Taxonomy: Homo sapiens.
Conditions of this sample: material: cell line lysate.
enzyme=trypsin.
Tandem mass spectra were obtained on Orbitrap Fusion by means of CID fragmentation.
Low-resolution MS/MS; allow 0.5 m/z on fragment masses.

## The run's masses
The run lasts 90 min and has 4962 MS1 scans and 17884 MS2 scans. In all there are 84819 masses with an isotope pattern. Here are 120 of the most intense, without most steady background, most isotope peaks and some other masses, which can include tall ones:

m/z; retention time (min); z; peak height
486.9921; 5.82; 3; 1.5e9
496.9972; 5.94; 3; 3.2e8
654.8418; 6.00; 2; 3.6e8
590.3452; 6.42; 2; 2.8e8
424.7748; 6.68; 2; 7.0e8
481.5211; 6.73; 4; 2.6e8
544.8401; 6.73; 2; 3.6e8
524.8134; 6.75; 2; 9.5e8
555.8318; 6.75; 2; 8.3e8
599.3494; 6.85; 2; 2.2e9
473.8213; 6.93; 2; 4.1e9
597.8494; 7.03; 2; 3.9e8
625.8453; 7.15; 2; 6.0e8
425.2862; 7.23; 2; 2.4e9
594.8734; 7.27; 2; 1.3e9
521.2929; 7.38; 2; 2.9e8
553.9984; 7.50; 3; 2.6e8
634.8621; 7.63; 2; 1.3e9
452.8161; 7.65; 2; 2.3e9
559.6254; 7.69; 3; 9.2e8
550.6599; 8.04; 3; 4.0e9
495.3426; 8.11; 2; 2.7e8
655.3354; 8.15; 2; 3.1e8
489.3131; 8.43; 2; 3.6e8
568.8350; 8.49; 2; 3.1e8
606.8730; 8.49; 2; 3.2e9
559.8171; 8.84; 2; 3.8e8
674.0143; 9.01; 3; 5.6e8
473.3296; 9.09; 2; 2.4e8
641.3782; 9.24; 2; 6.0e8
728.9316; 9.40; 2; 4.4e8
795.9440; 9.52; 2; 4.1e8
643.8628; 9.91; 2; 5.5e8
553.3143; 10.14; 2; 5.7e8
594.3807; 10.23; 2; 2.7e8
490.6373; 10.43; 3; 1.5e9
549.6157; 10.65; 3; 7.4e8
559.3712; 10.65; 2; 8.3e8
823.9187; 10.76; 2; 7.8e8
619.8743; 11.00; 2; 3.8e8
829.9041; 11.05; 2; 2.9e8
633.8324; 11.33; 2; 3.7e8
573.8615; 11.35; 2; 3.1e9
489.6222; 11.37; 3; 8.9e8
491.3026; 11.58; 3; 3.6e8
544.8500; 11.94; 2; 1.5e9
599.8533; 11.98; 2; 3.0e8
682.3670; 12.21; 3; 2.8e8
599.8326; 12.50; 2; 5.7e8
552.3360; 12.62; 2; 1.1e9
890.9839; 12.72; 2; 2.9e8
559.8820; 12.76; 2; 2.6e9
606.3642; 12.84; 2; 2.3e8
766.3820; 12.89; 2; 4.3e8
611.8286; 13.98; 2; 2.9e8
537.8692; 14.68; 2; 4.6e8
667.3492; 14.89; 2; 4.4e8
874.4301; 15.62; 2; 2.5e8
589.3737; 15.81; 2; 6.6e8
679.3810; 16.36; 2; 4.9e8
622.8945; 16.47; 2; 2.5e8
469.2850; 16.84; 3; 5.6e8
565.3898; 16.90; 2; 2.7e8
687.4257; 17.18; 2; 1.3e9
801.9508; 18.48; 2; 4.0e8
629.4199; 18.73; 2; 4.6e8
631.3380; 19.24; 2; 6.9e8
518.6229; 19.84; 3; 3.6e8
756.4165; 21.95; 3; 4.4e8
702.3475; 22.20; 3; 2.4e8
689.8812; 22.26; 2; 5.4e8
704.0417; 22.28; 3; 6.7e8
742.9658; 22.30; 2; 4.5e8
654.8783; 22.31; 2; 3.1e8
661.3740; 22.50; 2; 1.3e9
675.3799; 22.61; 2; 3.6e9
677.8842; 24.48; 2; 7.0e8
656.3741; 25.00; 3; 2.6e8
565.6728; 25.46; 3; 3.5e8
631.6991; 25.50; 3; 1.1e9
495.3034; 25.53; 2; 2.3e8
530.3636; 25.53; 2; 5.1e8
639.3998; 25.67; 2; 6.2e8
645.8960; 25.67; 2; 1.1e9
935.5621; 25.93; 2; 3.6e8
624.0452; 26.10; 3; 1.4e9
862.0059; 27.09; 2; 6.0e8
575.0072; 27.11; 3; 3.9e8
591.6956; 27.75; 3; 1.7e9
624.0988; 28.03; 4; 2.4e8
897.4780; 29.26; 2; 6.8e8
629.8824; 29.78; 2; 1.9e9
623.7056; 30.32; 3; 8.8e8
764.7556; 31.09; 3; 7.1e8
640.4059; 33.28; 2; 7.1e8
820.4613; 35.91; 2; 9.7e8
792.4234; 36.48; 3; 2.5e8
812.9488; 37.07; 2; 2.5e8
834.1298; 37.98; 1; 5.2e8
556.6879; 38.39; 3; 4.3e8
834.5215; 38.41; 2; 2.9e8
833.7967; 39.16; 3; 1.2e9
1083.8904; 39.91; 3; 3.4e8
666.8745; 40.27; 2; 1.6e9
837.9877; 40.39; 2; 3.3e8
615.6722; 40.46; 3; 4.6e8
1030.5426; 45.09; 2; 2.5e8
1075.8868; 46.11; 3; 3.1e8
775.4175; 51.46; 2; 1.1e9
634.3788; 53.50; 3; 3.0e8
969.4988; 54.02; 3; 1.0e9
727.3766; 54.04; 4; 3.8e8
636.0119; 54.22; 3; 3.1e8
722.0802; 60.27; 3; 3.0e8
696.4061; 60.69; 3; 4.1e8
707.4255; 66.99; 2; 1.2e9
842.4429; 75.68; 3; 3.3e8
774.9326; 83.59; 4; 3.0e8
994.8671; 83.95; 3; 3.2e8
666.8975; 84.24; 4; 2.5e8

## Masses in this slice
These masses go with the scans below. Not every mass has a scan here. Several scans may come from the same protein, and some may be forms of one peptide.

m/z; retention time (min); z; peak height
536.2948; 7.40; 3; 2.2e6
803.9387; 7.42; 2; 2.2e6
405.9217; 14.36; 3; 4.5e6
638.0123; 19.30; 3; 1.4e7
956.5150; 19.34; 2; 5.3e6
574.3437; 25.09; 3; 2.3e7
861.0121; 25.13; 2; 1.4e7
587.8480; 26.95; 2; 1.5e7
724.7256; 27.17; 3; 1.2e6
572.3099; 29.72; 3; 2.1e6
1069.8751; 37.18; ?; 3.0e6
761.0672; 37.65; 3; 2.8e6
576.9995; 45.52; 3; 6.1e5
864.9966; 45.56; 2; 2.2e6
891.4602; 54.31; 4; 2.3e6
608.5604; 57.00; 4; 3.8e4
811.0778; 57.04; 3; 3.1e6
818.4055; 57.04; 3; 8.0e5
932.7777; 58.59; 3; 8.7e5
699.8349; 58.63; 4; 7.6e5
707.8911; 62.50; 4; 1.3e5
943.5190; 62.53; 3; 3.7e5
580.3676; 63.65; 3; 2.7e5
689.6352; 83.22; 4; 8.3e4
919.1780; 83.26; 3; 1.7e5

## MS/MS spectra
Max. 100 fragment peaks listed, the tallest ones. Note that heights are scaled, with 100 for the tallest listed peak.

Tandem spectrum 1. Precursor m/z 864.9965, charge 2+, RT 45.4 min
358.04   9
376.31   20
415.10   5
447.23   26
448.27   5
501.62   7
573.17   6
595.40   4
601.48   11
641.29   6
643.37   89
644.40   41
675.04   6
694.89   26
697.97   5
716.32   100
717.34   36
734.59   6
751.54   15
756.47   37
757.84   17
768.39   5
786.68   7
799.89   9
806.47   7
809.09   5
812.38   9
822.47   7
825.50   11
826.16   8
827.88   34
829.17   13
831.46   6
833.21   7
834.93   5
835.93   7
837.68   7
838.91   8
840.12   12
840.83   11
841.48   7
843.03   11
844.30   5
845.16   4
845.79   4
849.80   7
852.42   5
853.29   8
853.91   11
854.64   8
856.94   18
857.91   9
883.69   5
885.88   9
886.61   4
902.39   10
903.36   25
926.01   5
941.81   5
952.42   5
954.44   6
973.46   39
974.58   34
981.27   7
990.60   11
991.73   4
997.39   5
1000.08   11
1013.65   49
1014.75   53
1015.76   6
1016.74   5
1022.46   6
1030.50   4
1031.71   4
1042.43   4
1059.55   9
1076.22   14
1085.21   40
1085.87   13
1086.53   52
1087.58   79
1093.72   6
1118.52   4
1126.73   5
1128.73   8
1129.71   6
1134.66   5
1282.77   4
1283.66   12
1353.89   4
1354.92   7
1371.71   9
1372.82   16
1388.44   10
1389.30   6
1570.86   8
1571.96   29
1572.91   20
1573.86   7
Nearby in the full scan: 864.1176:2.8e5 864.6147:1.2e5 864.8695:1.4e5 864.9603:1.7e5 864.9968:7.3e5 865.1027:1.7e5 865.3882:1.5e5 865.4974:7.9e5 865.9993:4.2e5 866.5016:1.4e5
Rank 1: [+229.1629]-QGWDWALPVAK[+229.1629]
Certainty: 99%
Also possible: nothing close
Source protein: Transmembrane protein 161A (TMEM161A, Q9NX61)
Assigned peaks:
  716.32 b4
  643.37 y4
  1086.53 b7
  1013.65 y7
  644.40 y4 iso1
  973.46 b6
  756.47 y5
  717.34 b4 iso1
  447.23 y2
  376.31 y1
  856.94 p-NH3 2+
  601.48 b3
  902.39 b5
  1371.71 y10
  1128.73 y8
  1129.71 y8 iso1
  448.27 y2 iso1
  415.10 b2
  1282.77 b9

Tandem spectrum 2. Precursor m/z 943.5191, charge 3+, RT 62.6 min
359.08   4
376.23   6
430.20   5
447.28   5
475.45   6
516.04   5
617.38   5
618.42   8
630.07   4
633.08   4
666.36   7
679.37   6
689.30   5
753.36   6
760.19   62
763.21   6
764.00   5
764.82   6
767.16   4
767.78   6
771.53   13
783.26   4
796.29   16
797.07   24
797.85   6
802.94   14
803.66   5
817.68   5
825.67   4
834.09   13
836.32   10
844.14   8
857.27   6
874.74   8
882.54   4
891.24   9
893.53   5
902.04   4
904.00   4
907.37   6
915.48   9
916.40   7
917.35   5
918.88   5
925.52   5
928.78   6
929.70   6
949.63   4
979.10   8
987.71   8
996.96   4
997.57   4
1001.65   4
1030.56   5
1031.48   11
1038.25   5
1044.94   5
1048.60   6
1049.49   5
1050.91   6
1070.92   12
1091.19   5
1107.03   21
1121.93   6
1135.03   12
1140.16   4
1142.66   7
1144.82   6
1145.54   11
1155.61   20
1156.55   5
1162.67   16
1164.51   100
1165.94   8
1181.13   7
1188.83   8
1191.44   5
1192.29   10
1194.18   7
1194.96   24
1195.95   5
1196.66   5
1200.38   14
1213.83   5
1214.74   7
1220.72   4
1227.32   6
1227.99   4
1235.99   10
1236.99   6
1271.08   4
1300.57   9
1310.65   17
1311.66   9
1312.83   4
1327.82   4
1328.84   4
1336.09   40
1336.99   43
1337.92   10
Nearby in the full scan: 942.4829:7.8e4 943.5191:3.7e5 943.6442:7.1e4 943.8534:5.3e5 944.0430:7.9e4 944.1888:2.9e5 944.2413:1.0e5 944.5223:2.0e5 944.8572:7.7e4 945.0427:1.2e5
Rank 1: [+229.1629]-EAMGAFIVFDVTRPATFEAVAK[+229.1629]
Certainty: 99%
Also possible: nothing close
Source protein: Ras-related protein Rab-38 (RAB38, P57729)
Assigned peaks:
  760.19 y12 2+
  1107.03 b18 2+
  1310.65 b10
  1162.67 y9
  1200.38 y20 2+
  834.09 b13 2+
  1135.03 y19 2+
  1070.92 y17 2+
  1145.54 y9-NH3
  836.32 b6
  1235.99 y21 2+
  1311.66 b10 iso1
  891.24 y14 2+
  618.42 b4
  376.23 y1
  689.30 b5
  617.38 y4
  893.53 y6
  1030.56 b8-H2O
  949.63 b7

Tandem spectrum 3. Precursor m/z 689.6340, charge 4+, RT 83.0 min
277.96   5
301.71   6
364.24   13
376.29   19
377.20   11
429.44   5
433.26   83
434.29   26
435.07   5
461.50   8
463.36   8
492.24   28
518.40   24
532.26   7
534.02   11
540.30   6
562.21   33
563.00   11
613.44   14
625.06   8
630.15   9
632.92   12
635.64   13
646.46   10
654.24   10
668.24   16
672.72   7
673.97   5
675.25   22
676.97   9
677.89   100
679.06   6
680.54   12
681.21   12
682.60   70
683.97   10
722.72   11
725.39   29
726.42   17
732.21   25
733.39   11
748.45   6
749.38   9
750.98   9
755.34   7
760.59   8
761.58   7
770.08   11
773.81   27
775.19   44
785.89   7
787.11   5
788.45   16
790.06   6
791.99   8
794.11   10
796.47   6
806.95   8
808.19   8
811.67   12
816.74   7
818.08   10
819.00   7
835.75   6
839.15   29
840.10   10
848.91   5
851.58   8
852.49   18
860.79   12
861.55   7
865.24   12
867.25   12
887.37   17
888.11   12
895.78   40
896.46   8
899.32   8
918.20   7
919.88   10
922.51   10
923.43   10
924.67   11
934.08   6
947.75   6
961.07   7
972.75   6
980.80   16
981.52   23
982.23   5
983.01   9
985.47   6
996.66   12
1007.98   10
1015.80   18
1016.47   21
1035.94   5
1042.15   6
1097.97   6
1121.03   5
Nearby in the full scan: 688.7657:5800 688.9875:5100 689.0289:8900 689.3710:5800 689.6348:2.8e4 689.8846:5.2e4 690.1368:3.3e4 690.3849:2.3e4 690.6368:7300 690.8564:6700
Rank 1: [+229.1629]-EYTEGLLDNVTVLIGIAYEGK[+229.1629]
Certainty: 90%
Also possible: nothing close
Source protein: 3'(2'),5'-bisphosphate nucleotidase 1 (BPNT1, O95861)
Assigned peaks:
  433.26 y2
  682.60 b10 2+
  895.78 b14 2+
  562.21 y3
  725.39 y4
  839.15 b13 2+
  434.29 y2 iso1
  376.29 y1
  726.42 y4 iso1
  980.80 b16 2+
  922.51 b6
  646.46 y10 2+
  796.47 y5

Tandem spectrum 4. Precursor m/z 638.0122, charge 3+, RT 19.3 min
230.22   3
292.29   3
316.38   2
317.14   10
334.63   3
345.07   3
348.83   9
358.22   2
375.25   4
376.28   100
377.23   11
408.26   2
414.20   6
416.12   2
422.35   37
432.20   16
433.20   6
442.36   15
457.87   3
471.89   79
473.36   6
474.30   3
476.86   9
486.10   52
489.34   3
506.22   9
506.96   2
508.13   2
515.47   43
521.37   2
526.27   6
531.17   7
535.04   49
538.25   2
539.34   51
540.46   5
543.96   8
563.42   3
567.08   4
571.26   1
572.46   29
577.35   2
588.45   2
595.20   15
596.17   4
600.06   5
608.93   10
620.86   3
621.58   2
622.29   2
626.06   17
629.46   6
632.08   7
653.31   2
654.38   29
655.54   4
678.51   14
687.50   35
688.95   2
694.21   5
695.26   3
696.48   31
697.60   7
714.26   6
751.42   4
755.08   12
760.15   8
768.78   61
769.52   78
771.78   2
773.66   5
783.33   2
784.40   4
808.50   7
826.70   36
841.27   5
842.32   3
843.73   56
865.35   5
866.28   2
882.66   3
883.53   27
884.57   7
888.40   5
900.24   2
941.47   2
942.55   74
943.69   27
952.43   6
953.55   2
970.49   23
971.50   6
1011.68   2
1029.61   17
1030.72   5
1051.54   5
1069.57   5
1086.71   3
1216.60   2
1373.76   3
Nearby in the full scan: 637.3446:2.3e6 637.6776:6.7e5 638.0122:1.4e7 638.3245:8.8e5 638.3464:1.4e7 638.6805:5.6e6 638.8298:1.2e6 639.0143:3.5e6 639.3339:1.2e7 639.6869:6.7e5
Rank 1: [+229.1629]-QQPLFVSGGDDYK[+229.1629]
Certainty: 99%
Also possible: nothing close
Source protein: Coatomer subunit alpha (COPA, P53621)
Assigned peaks:
  376.28 y1
  471.89 b6 2+
  942.55 b6
  768.78 b12 2+
  486.10 y7 2+
  539.34 y2
  535.04 b8-H2O 2+ or y8 2+
  515.47 b7 2+
  422.35 b5 2+
  687.50 b11 2+
  696.48 b4
  572.46 b9 2+
  654.38 y3
  883.53 y6
  943.69 b6 iso1
  970.49 y7
  1029.61 b7
  442.36 y6 2+
  678.51 b11-H2O 2+ or b4-H2O
  377.23 y1 iso1
  608.93 y9 2+
  476.86 y7-H2O 2+
  506.22 b7-H2O 2+
  348.83 b4 2+
  543.96 b8 2+
  760.15 b12-H2O 2+
  884.57 y6 iso1
  808.50 y5-H2O
  697.60 b4 iso1
  971.50 y7 iso1
  952.43 y7-H2O
  1030.72 b7 iso1
  540.46 y2 iso1
  1051.54 y8-H2O
  1069.57 y8
  655.54 y3 iso1
  751.42 y4-H2O
  1373.76 b11
  1086.71 b8
  620.86 b10-H2O 2+
  358.22 b1
  953.55 y7-H2O iso1
  1216.60 y9

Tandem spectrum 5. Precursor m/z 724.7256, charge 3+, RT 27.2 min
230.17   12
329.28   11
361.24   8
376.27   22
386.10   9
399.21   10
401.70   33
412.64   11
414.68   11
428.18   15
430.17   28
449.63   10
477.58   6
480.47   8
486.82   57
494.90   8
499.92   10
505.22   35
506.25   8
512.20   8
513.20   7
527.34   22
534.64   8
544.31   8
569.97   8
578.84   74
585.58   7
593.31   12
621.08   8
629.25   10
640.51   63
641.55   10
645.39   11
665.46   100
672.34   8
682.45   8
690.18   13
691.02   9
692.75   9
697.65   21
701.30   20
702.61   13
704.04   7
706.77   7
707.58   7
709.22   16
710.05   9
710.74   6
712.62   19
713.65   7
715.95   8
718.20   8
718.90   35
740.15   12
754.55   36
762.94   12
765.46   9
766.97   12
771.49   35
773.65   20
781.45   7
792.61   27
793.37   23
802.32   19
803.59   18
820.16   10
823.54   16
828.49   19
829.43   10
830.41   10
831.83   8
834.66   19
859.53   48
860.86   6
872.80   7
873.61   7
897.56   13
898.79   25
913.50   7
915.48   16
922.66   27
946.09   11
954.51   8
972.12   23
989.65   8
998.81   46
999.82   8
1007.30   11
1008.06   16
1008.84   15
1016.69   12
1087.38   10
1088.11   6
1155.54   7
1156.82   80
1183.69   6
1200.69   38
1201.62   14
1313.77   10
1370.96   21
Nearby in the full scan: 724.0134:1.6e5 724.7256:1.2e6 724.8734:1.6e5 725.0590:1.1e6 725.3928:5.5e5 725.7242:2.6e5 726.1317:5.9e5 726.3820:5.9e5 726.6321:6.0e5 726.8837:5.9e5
Rank 1: [+229.1629]-VVVLMGSTS[-18.0106]DLGHC[+57.0215]EK[+229.1629]
Certainty: 75%
Also possible: [+229.1629]-VVVLMGST[-18.0106]SDLGHC[+57.0215]EK[+229.1629] (10%); [+229.1629]-VVVLMGSTSD[-18.0106]LGHC[+57.0215]EK[+229.1629] (5%)
Source protein: Bifunctional phosphoribosylaminoimidazole carboxylase/phosphoribosylaminoimidazole succinocarboxamide synthetase (PAICS, P22234)
Assigned peaks under the best match:
  665.46 y3
  1156.82 y8
  578.84 y8 2+
  640.51 b4
  486.82 y6 2+
  859.53 y5
  1200.69 b10
  754.55 b13 2+
  505.22 y2
  718.90 p-H2O 3+
  771.49 b5
  401.70 y4 2+
  922.66 y15 2+
  376.27 y1
  527.34 b3
  1370.96 b12
  701.30 y11 2+
  802.32 y4
  828.49 b6
  834.66 b14 2+
  823.54 y13 2+
  915.48 b7
  428.18 b2
  1201.62 b10 iso1
  897.56 b7-H2O
  1016.69 b8
  766.97 y12 2+
  329.28 b1
  1313.77 b11
  1087.38 y7
  629.25 y9 2+
  499.92 b8-H2O 2+
  829.43 b6 iso1
  641.55 b4 iso1
  544.31 y7 2+
  954.51 y6-H2O
  569.97 y8-H2O 2+
  506.25 y2 iso1
  913.50 y15-H2O 2+

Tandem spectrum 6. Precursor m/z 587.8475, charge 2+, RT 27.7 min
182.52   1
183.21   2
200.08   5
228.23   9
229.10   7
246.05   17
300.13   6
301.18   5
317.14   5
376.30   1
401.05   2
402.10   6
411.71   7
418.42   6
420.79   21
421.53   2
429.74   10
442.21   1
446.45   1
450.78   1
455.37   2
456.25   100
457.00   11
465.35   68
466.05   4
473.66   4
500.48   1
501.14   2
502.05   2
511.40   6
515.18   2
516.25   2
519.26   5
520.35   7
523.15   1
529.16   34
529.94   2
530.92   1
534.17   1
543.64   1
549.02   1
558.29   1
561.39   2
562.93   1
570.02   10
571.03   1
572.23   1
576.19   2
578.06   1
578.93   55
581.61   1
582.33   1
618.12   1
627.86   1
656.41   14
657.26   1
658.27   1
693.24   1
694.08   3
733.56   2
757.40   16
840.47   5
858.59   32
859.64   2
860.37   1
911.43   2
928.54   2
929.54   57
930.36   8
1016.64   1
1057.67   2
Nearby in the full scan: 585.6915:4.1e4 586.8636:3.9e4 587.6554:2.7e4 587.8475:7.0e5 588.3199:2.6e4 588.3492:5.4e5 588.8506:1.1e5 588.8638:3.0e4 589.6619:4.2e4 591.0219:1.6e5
Rank 1: [+229.1629]-LVDVTTAQV
Certainty: 99%
Also possible: nothing close
Source protein: D-glutamate cyclase, mitochondrial (DGLUCY, Q7Z3D6)
Assigned peaks:
  929.54 b7
  578.93 p-H2O 2+
  529.16 a3
  858.59 b6
  246.05 y2
  757.40 b5
  656.41 b4
  228.23 y2-H2O
  930.36 b7 iso1
  300.13 y3-NH3
  519.26 y5
  317.14 y3
  840.47 b6-H2O
  1057.67 b8
  859.64 b6 iso1
  911.43 b7-H2O
  657.26 b4 iso1

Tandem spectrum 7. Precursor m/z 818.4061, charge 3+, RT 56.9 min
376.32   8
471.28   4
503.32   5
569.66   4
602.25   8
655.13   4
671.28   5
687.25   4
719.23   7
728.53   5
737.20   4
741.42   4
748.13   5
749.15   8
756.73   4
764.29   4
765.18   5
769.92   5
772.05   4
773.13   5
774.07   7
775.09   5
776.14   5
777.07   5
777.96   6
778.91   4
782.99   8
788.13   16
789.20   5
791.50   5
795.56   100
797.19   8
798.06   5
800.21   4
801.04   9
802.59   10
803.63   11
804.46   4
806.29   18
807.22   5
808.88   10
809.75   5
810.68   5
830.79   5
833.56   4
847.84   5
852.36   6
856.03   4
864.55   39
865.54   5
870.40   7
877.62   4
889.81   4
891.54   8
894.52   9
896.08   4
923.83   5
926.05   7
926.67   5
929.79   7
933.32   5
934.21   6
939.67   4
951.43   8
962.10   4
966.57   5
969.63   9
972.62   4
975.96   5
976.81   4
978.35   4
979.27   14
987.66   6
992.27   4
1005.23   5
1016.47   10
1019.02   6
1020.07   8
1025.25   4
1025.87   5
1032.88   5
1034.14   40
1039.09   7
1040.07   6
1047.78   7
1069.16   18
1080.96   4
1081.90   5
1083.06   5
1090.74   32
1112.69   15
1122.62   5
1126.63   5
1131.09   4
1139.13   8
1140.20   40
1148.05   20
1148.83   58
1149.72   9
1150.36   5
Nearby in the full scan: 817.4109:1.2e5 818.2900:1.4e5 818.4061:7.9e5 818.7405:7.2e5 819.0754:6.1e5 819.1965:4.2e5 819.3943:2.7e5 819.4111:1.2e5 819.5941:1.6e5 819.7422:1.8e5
Rank 1: unknown

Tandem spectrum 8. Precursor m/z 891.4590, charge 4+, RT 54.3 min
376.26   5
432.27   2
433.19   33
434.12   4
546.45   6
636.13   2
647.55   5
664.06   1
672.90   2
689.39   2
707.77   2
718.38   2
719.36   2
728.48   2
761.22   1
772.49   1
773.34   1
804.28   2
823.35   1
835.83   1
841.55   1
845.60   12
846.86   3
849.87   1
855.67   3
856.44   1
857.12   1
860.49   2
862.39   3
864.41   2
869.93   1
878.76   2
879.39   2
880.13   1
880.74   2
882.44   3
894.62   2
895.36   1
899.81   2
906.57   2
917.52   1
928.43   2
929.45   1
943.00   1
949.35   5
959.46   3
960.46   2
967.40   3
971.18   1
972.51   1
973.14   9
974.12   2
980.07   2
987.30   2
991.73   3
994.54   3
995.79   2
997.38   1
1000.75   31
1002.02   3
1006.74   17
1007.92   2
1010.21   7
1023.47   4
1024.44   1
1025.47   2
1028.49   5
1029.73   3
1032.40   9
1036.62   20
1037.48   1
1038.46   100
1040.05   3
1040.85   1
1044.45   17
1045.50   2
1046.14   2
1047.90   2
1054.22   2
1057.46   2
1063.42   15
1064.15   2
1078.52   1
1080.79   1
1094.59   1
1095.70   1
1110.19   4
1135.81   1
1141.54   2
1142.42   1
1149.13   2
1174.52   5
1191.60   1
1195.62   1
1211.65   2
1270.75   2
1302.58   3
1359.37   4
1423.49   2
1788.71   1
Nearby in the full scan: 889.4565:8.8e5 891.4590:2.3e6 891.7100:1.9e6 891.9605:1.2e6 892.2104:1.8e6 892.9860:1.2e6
Rank 1: [+229.1629]-ENESPEILEGSQFVETAEEQQLQATLGK[+229.1629]
Certainty: 99%
Also possible: nothing close
Source protein: Glutamate-rich protein 5 (ERICH5, Q6P6B1)
Assigned peaks:
  433.19 y2
  1036.62 b17-H2O 2+
  845.60 b13 2+
  1010.21 b16 2+
  546.45 y3
  1028.49 b7
  376.26 y1
  1174.52 b19 2+
  647.55 y4
  1359.37 b22 2+
  434.12 y2 iso1
  1302.58 b21 2+
  689.39 b4
  1141.54 b8
  718.38 y5
  672.90 y10 2+
  1142.42 b8 iso1

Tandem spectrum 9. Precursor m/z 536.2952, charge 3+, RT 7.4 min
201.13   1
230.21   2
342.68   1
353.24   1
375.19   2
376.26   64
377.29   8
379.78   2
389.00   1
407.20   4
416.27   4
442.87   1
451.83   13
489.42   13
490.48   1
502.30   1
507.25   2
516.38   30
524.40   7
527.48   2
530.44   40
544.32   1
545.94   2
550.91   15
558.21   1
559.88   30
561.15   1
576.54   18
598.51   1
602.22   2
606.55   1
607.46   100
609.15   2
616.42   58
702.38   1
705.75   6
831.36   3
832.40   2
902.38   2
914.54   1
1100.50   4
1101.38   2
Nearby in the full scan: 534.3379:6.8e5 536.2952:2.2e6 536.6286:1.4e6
Rank 1: [+229.1629]-DAGAGTEAESLK[+229.1629]
Certainty: 99%
Also possible: nothing close
Source protein: Glutamate-rich protein 5 (ERICH5, Q6P6B1)
Assigned peaks:
  607.46 b11-H2O 2+
  376.26 y1
  616.42 b11 2+
  530.44 p-H2O 3+
  516.38 b9 2+
  559.88 b10 2+
  576.54 y3
  550.91 b10-H2O 2+
  489.42 y2
  451.83 b8 2+
  377.29 y1 iso1
  1100.50 b10-H2O
  407.20 b7-H2O 2+
  831.36 b7
  507.25 b9-H2O 2+
  1101.38 b10-H2O iso1
  902.38 b8
  832.40 b7 iso1
  490.48 y2 iso1

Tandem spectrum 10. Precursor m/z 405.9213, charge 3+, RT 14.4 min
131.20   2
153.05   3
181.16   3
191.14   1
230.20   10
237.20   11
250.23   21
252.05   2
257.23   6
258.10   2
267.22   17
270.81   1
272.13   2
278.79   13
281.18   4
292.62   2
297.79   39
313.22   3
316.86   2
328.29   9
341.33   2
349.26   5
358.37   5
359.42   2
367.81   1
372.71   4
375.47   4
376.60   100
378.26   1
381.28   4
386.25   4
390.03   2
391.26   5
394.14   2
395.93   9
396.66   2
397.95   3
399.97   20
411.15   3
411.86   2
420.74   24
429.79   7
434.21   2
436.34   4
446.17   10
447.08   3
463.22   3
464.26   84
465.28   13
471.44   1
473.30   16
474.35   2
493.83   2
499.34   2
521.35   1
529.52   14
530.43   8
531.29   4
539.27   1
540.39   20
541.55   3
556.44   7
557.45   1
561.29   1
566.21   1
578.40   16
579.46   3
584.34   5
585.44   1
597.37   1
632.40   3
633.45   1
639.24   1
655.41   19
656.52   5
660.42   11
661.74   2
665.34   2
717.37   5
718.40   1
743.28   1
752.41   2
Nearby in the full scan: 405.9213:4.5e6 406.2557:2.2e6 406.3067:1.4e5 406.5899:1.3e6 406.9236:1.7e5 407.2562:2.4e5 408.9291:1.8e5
Rank 1: [+229.1629]-FSPVT[-18.0106]PK[+229.1629]
Certainty: 90%
Also possible: nothing close
Source protein: Zyxin (ZYX, Q15942)
Assigned peaks:
  376.60 y5 2+
  464.26 b2
  420.74 b6 2+ or y6 2+
  399.97 p-H2O 3+
  655.41 y4
  473.30 y2
  278.79 y3 2+
  465.28 b2 iso1
  237.20 y2 2+
  660.42 b4
  446.17 b2-H2O
  328.29 y4 2+
  556.44 y3
  656.52 y4 iso1
  349.26 a1
  436.34 a2
  447.08 b2-H2O iso1
  474.35 y2 iso1
  557.45 y3 iso1

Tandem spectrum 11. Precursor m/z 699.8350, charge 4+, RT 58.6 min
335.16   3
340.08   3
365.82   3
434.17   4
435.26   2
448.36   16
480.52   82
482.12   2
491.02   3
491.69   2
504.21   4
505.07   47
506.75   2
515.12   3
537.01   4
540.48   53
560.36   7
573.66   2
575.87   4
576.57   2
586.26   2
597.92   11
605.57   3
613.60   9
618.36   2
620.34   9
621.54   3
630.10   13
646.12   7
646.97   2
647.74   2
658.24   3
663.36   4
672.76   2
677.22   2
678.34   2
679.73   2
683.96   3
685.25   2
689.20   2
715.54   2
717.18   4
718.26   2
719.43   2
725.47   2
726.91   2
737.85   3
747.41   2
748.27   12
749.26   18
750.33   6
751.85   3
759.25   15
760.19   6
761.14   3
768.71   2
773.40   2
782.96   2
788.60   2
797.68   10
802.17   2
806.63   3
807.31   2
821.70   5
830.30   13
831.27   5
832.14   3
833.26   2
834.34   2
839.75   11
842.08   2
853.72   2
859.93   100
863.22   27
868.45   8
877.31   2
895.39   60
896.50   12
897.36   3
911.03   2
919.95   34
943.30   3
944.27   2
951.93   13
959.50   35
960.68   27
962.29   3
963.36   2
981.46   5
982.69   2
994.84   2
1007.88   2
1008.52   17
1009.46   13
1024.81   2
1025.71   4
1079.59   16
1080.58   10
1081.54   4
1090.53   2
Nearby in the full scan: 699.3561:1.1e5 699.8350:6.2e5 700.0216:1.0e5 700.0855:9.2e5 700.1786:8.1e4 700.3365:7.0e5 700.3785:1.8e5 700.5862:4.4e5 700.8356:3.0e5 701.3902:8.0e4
Rank 1: [+229.1629]-C[+57.0215]GETAFIAPQC[+57.0215]EMIPIEWVC[+57.0215]R
Certainty: 99%
Also possible: nothing close
Source protein: Bifunctional phosphoribosylaminoimidazole carboxylase/phosphoribosylaminoimidazole succinocarboxamide synthetase (PAICS, P22234)
Assigned peaks:
  480.52 y7 2+
  895.39 b6
  540.48 b8 2+
  959.50 y7
  863.22 b13 2+
  960.68 y7 iso1
  749.26 y5
  1008.52 b7
  1079.59 b8
  448.36 b6 2+
  1009.46 b7 iso1
  951.93 y15 2+
  748.27 b5
  896.50 b6 iso1
  797.68 b12 2+
  1080.58 b8 iso1
  620.34 y4
  750.33 y5 iso1
  434.17 y3
  621.54 y4 iso1
  335.16 y2

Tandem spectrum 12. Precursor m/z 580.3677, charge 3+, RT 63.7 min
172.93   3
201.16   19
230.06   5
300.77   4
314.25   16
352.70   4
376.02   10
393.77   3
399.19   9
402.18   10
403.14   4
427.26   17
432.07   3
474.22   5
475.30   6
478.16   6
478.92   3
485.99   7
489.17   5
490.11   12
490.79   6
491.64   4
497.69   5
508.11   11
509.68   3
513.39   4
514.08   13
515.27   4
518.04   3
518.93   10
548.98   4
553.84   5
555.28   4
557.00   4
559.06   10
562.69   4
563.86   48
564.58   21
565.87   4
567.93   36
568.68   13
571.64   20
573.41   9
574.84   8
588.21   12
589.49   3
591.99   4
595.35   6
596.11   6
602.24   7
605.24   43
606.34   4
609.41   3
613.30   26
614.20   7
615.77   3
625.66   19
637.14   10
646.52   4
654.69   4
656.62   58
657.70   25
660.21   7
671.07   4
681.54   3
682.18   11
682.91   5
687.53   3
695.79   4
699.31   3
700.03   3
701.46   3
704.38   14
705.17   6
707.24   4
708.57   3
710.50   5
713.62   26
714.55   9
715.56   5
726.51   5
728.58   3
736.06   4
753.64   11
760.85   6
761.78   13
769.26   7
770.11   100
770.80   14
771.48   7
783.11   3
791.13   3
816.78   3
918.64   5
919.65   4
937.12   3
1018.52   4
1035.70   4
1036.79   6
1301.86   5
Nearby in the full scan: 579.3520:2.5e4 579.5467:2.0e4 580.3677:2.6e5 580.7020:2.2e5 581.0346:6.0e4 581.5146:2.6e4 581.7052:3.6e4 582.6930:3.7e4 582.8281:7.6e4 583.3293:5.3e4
Rank 1: SILLSVPLLVVDNK[+229.1629]
Certainty: 99%
Also possible: nothing close
Source protein: Coatomer subunit alpha (COPA, P53621)
Assigned peaks:
  770.11 y12 2+
  656.62 y10 2+
  563.86 y8 2+
  605.24 y3
  567.93 b11 2+
  713.62 y11 2+
  613.30 b6 or y9 2+
  625.66 b12 2+
  201.16 b2
  427.26 b4
  314.25 b3
  704.38 y4
  514.08 b5
  490.11 y2
  588.21 y3-NH3
  682.18 b13 2+
  559.06 b11-H2O 2+
  402.18 y5 2+
  376.02 y1
  399.19 a4
  595.35 b6-H2O
  710.50 b7
  1035.70 b10
  606.34 y3 iso1

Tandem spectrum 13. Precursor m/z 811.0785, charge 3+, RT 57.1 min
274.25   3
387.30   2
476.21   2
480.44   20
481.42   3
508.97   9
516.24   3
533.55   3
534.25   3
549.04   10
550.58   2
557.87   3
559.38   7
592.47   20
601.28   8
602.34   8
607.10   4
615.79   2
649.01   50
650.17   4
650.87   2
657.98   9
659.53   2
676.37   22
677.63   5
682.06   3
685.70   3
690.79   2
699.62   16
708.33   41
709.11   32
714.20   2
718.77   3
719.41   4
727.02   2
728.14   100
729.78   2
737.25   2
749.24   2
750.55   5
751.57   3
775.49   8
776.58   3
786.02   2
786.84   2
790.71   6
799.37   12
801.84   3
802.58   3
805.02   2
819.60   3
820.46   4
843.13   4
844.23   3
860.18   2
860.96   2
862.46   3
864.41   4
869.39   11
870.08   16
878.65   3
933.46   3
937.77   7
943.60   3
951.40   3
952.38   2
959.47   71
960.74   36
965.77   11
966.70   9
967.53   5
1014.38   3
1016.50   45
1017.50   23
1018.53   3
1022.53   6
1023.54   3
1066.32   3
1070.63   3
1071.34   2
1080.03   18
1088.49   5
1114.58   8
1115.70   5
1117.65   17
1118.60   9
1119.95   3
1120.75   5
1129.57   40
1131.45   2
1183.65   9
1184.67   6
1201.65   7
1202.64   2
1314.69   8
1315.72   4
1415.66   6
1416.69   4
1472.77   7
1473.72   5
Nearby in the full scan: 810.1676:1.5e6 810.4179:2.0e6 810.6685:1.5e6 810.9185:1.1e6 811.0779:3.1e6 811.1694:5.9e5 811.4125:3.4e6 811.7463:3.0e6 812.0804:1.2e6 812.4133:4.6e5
Rank 1: [+229.1629]-SWVFDSYSLTGPSVC[+57.0215]ELVR
Certainty: 99%
Also possible: nothing close
Source protein: Glutamine amidotransferase-like class 1 domain-containing protein 1 (GATD1, Q8NB37)
Assigned peaks:
  728.14 b11-H2O 2+
  959.47 y8
  649.01 b9-H2O 2+
  1016.50 y9
  708.33 b10 2+
  1017.50 y9 iso1
  676.37 y5
  480.44 y8 2+
  1117.65 y10
  699.62 b10-H2O 2+
  869.39 b14-H2O 2+
  508.97 y9 2+
  1118.60 y10 iso1
  1183.65 b8-H2O
  657.98 b9 2+
  1314.69 b9
  1114.58 b7
  559.38 y10 2+
  1472.77 b11
  1201.65 b8
  1415.66 b10
  1184.67 b8-H2O iso1
  1115.70 b7 iso1
  1473.72 b11 iso1
  1315.72 b9 iso1
  864.41 b5
  1416.69 b10 iso1
  274.25 y2
  933.46 b6-H2O
  951.40 b6
  516.24 y4
  862.46 y7
  1202.64 b8 iso1
  952.38 b6 iso1
  387.30 y3

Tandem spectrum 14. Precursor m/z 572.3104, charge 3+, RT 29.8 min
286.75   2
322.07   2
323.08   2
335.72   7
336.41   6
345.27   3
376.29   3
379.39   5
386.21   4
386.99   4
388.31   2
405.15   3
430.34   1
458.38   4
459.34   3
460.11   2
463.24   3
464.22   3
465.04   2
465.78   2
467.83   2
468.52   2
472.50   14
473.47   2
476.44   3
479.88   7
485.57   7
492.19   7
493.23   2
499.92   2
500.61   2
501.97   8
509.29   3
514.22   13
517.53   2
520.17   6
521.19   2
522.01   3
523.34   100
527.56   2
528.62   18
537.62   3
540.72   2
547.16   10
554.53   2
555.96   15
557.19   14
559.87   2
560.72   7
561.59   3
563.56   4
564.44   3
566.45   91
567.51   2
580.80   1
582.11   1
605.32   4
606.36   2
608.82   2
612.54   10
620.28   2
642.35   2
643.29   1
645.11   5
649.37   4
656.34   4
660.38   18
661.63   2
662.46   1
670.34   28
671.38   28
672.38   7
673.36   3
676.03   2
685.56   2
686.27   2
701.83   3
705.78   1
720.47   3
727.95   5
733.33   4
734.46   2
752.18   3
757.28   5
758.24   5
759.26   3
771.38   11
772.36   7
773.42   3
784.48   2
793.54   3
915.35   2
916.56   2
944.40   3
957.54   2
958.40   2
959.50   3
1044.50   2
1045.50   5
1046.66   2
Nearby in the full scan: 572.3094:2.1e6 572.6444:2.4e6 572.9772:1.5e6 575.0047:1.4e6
Rank 1: [+229.1629]-WMLPPQGAISETR
Certainty: 99%
Also possible: nothing close
Source protein: D-glutamate cyclase, mitochondrial (DGLUCY, Q7Z3D6)
Assigned peaks:
  566.45 p-H2O 3+
  660.38 b3
  528.62 y10 2+
  555.96 b8 2+
  771.38 b12 2+
  547.16 b2
  612.54 b9 2+
  492.19 y4
  757.28 b4
  605.32 y5
  733.33 y7
  405.15 y3
  958.40 y9
  606.36 y5 iso1
  493.23 y4 iso1
  734.46 y7 iso1

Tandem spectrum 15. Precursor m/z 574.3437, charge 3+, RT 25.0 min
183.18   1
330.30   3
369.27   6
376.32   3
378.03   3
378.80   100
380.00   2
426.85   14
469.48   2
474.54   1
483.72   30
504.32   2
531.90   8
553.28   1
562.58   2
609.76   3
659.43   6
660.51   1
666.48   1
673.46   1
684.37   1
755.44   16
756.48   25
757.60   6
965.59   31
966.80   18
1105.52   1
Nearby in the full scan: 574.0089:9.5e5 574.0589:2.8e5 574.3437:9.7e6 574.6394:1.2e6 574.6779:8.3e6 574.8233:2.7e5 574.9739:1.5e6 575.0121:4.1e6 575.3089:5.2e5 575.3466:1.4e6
Rank 1: [+229.1629]-PAAGGTAPLPPWK[+229.1629]
Certainty: 99%
Also possible: nothing close
Source protein: Zyxin (ZYX, Q15942)
Assigned peaks:
  965.59 b9
  483.72 y6 2+ or b9 2+
  756.48 y4
  755.44 b7
  426.85 b8 2+
  531.90 b10 2+
  757.60 y4 iso1
  369.27 b7-H2O 2+
  659.43 y3
  376.32 y1
  330.30 y3 2+
  684.37 b6
  660.51 y3 iso1

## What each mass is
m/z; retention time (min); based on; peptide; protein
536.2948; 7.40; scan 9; [+229.1629]-DAGAGTEAESLK[+229.1629]; ERICH5
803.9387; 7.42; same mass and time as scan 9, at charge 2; [+229.1629]-DAGAGTEAESLK[+229.1629]; ERICH5
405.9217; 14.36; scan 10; [+229.1629]-FSPVT[-18.0106]PK[+229.1629]; ZYX
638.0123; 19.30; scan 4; [+229.1629]-QQPLFVSGGDDYK[+229.1629]; COPA
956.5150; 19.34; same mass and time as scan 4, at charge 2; [+229.1629]-QQPLFVSGGDDYK[+229.1629]; COPA
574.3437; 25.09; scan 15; [+229.1629]-PAAGGTAPLPPWK[+229.1629]; ZYX
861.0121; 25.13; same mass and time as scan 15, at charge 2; [+229.1629]-PAAGGTAPLPPWK[+229.1629]; ZYX
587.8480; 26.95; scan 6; [+229.1629]-LVDVTTAQV; DGLUCY
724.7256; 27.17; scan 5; [+229.1629]-VVVLMGSTS[-18.0106]DLGHC[+57.0215]EK[+229.1629] (site uncertain); PAICS
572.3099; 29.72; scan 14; [+229.1629]-WMLPPQGAISETR; DGLUCY
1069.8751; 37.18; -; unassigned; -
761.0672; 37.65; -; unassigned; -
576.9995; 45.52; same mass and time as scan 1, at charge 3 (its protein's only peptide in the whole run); [+229.1629]-QGWDWALPVAK[+229.1629]; TMEM161A (rests on one peptide)
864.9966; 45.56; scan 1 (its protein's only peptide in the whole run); [+229.1629]-QGWDWALPVAK[+229.1629]; TMEM161A (rests on one peptide)
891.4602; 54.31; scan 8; [+229.1629]-ENESPEILEGSQFVETAEEQQLQATLGK[+229.1629]; ERICH5
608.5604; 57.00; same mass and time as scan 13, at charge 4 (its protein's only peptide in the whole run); [+229.1629]-SWVFDSYSLTGPSVC[+57.0215]ELVR; GATD1 (rests on one peptide)
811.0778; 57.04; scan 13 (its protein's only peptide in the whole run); [+229.1629]-SWVFDSYSLTGPSVC[+57.0215]ELVR; GATD1 (rests on one peptide)
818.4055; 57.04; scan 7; unassigned; -
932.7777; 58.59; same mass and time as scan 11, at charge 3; [+229.1629]-C[+57.0215]GETAFIAPQC[+57.0215]EMIPIEWVC[+57.0215]R; PAICS
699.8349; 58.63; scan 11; [+229.1629]-C[+57.0215]GETAFIAPQC[+57.0215]EMIPIEWVC[+57.0215]R; PAICS
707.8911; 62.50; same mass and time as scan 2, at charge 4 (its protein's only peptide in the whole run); [+229.1629]-EAMGAFIVFDVTRPATFEAVAK[+229.1629]; RAB38 (rests on one peptide)
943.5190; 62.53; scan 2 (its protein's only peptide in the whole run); [+229.1629]-EAMGAFIVFDVTRPATFEAVAK[+229.1629]; RAB38 (rests on one peptide)
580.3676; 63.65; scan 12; SILLSVPLLVVDNK[+229.1629]; COPA
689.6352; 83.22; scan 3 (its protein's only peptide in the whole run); [+229.1629]-EYTEGLLDNVTVLIGIAYEGK[+229.1629]; BPNT1 (rests on one peptide)
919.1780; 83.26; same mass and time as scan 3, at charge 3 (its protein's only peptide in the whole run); [+229.1629]-EYTEGLLDNVTVLIGIAYEGK[+229.1629]; BPNT1 (rests on one peptide)

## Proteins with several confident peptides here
- Scans 4 and 12: 2 peptides of Coatomer subunit alpha (COPA, P53621). These scans cover residues 62-74 and 1031-1044 of its 1224 residues.
- Scans 5 and 11: 2 peptides of Bifunctional phosphoribosylaminoimidazole carboxylase/phosphoribosylaminoimidazole succinocarboxamide synthetase (PAICS, P22234). These scans cover residues 81-101 and 268-283 of its 425 residues.
- Scans 6 and 14: 2 peptides of D-glutamate cyclase, mitochondrial (DGLUCY, Q7Z3D6). These scans cover residues 74-86 and 608-616 of its 616 residues.
- Scans 8 and 9: 2 peptides of Glutamate-rich protein 5 (ERICH5, Q6P6B1). These scans cover residues 133-144 and 224-251 of its 374 residues.
- Scans 10 and 15: 2 peptides of Zyxin (ZYX, Q15942). These scans cover residues 189-201 and 266-272 of its 572 residues.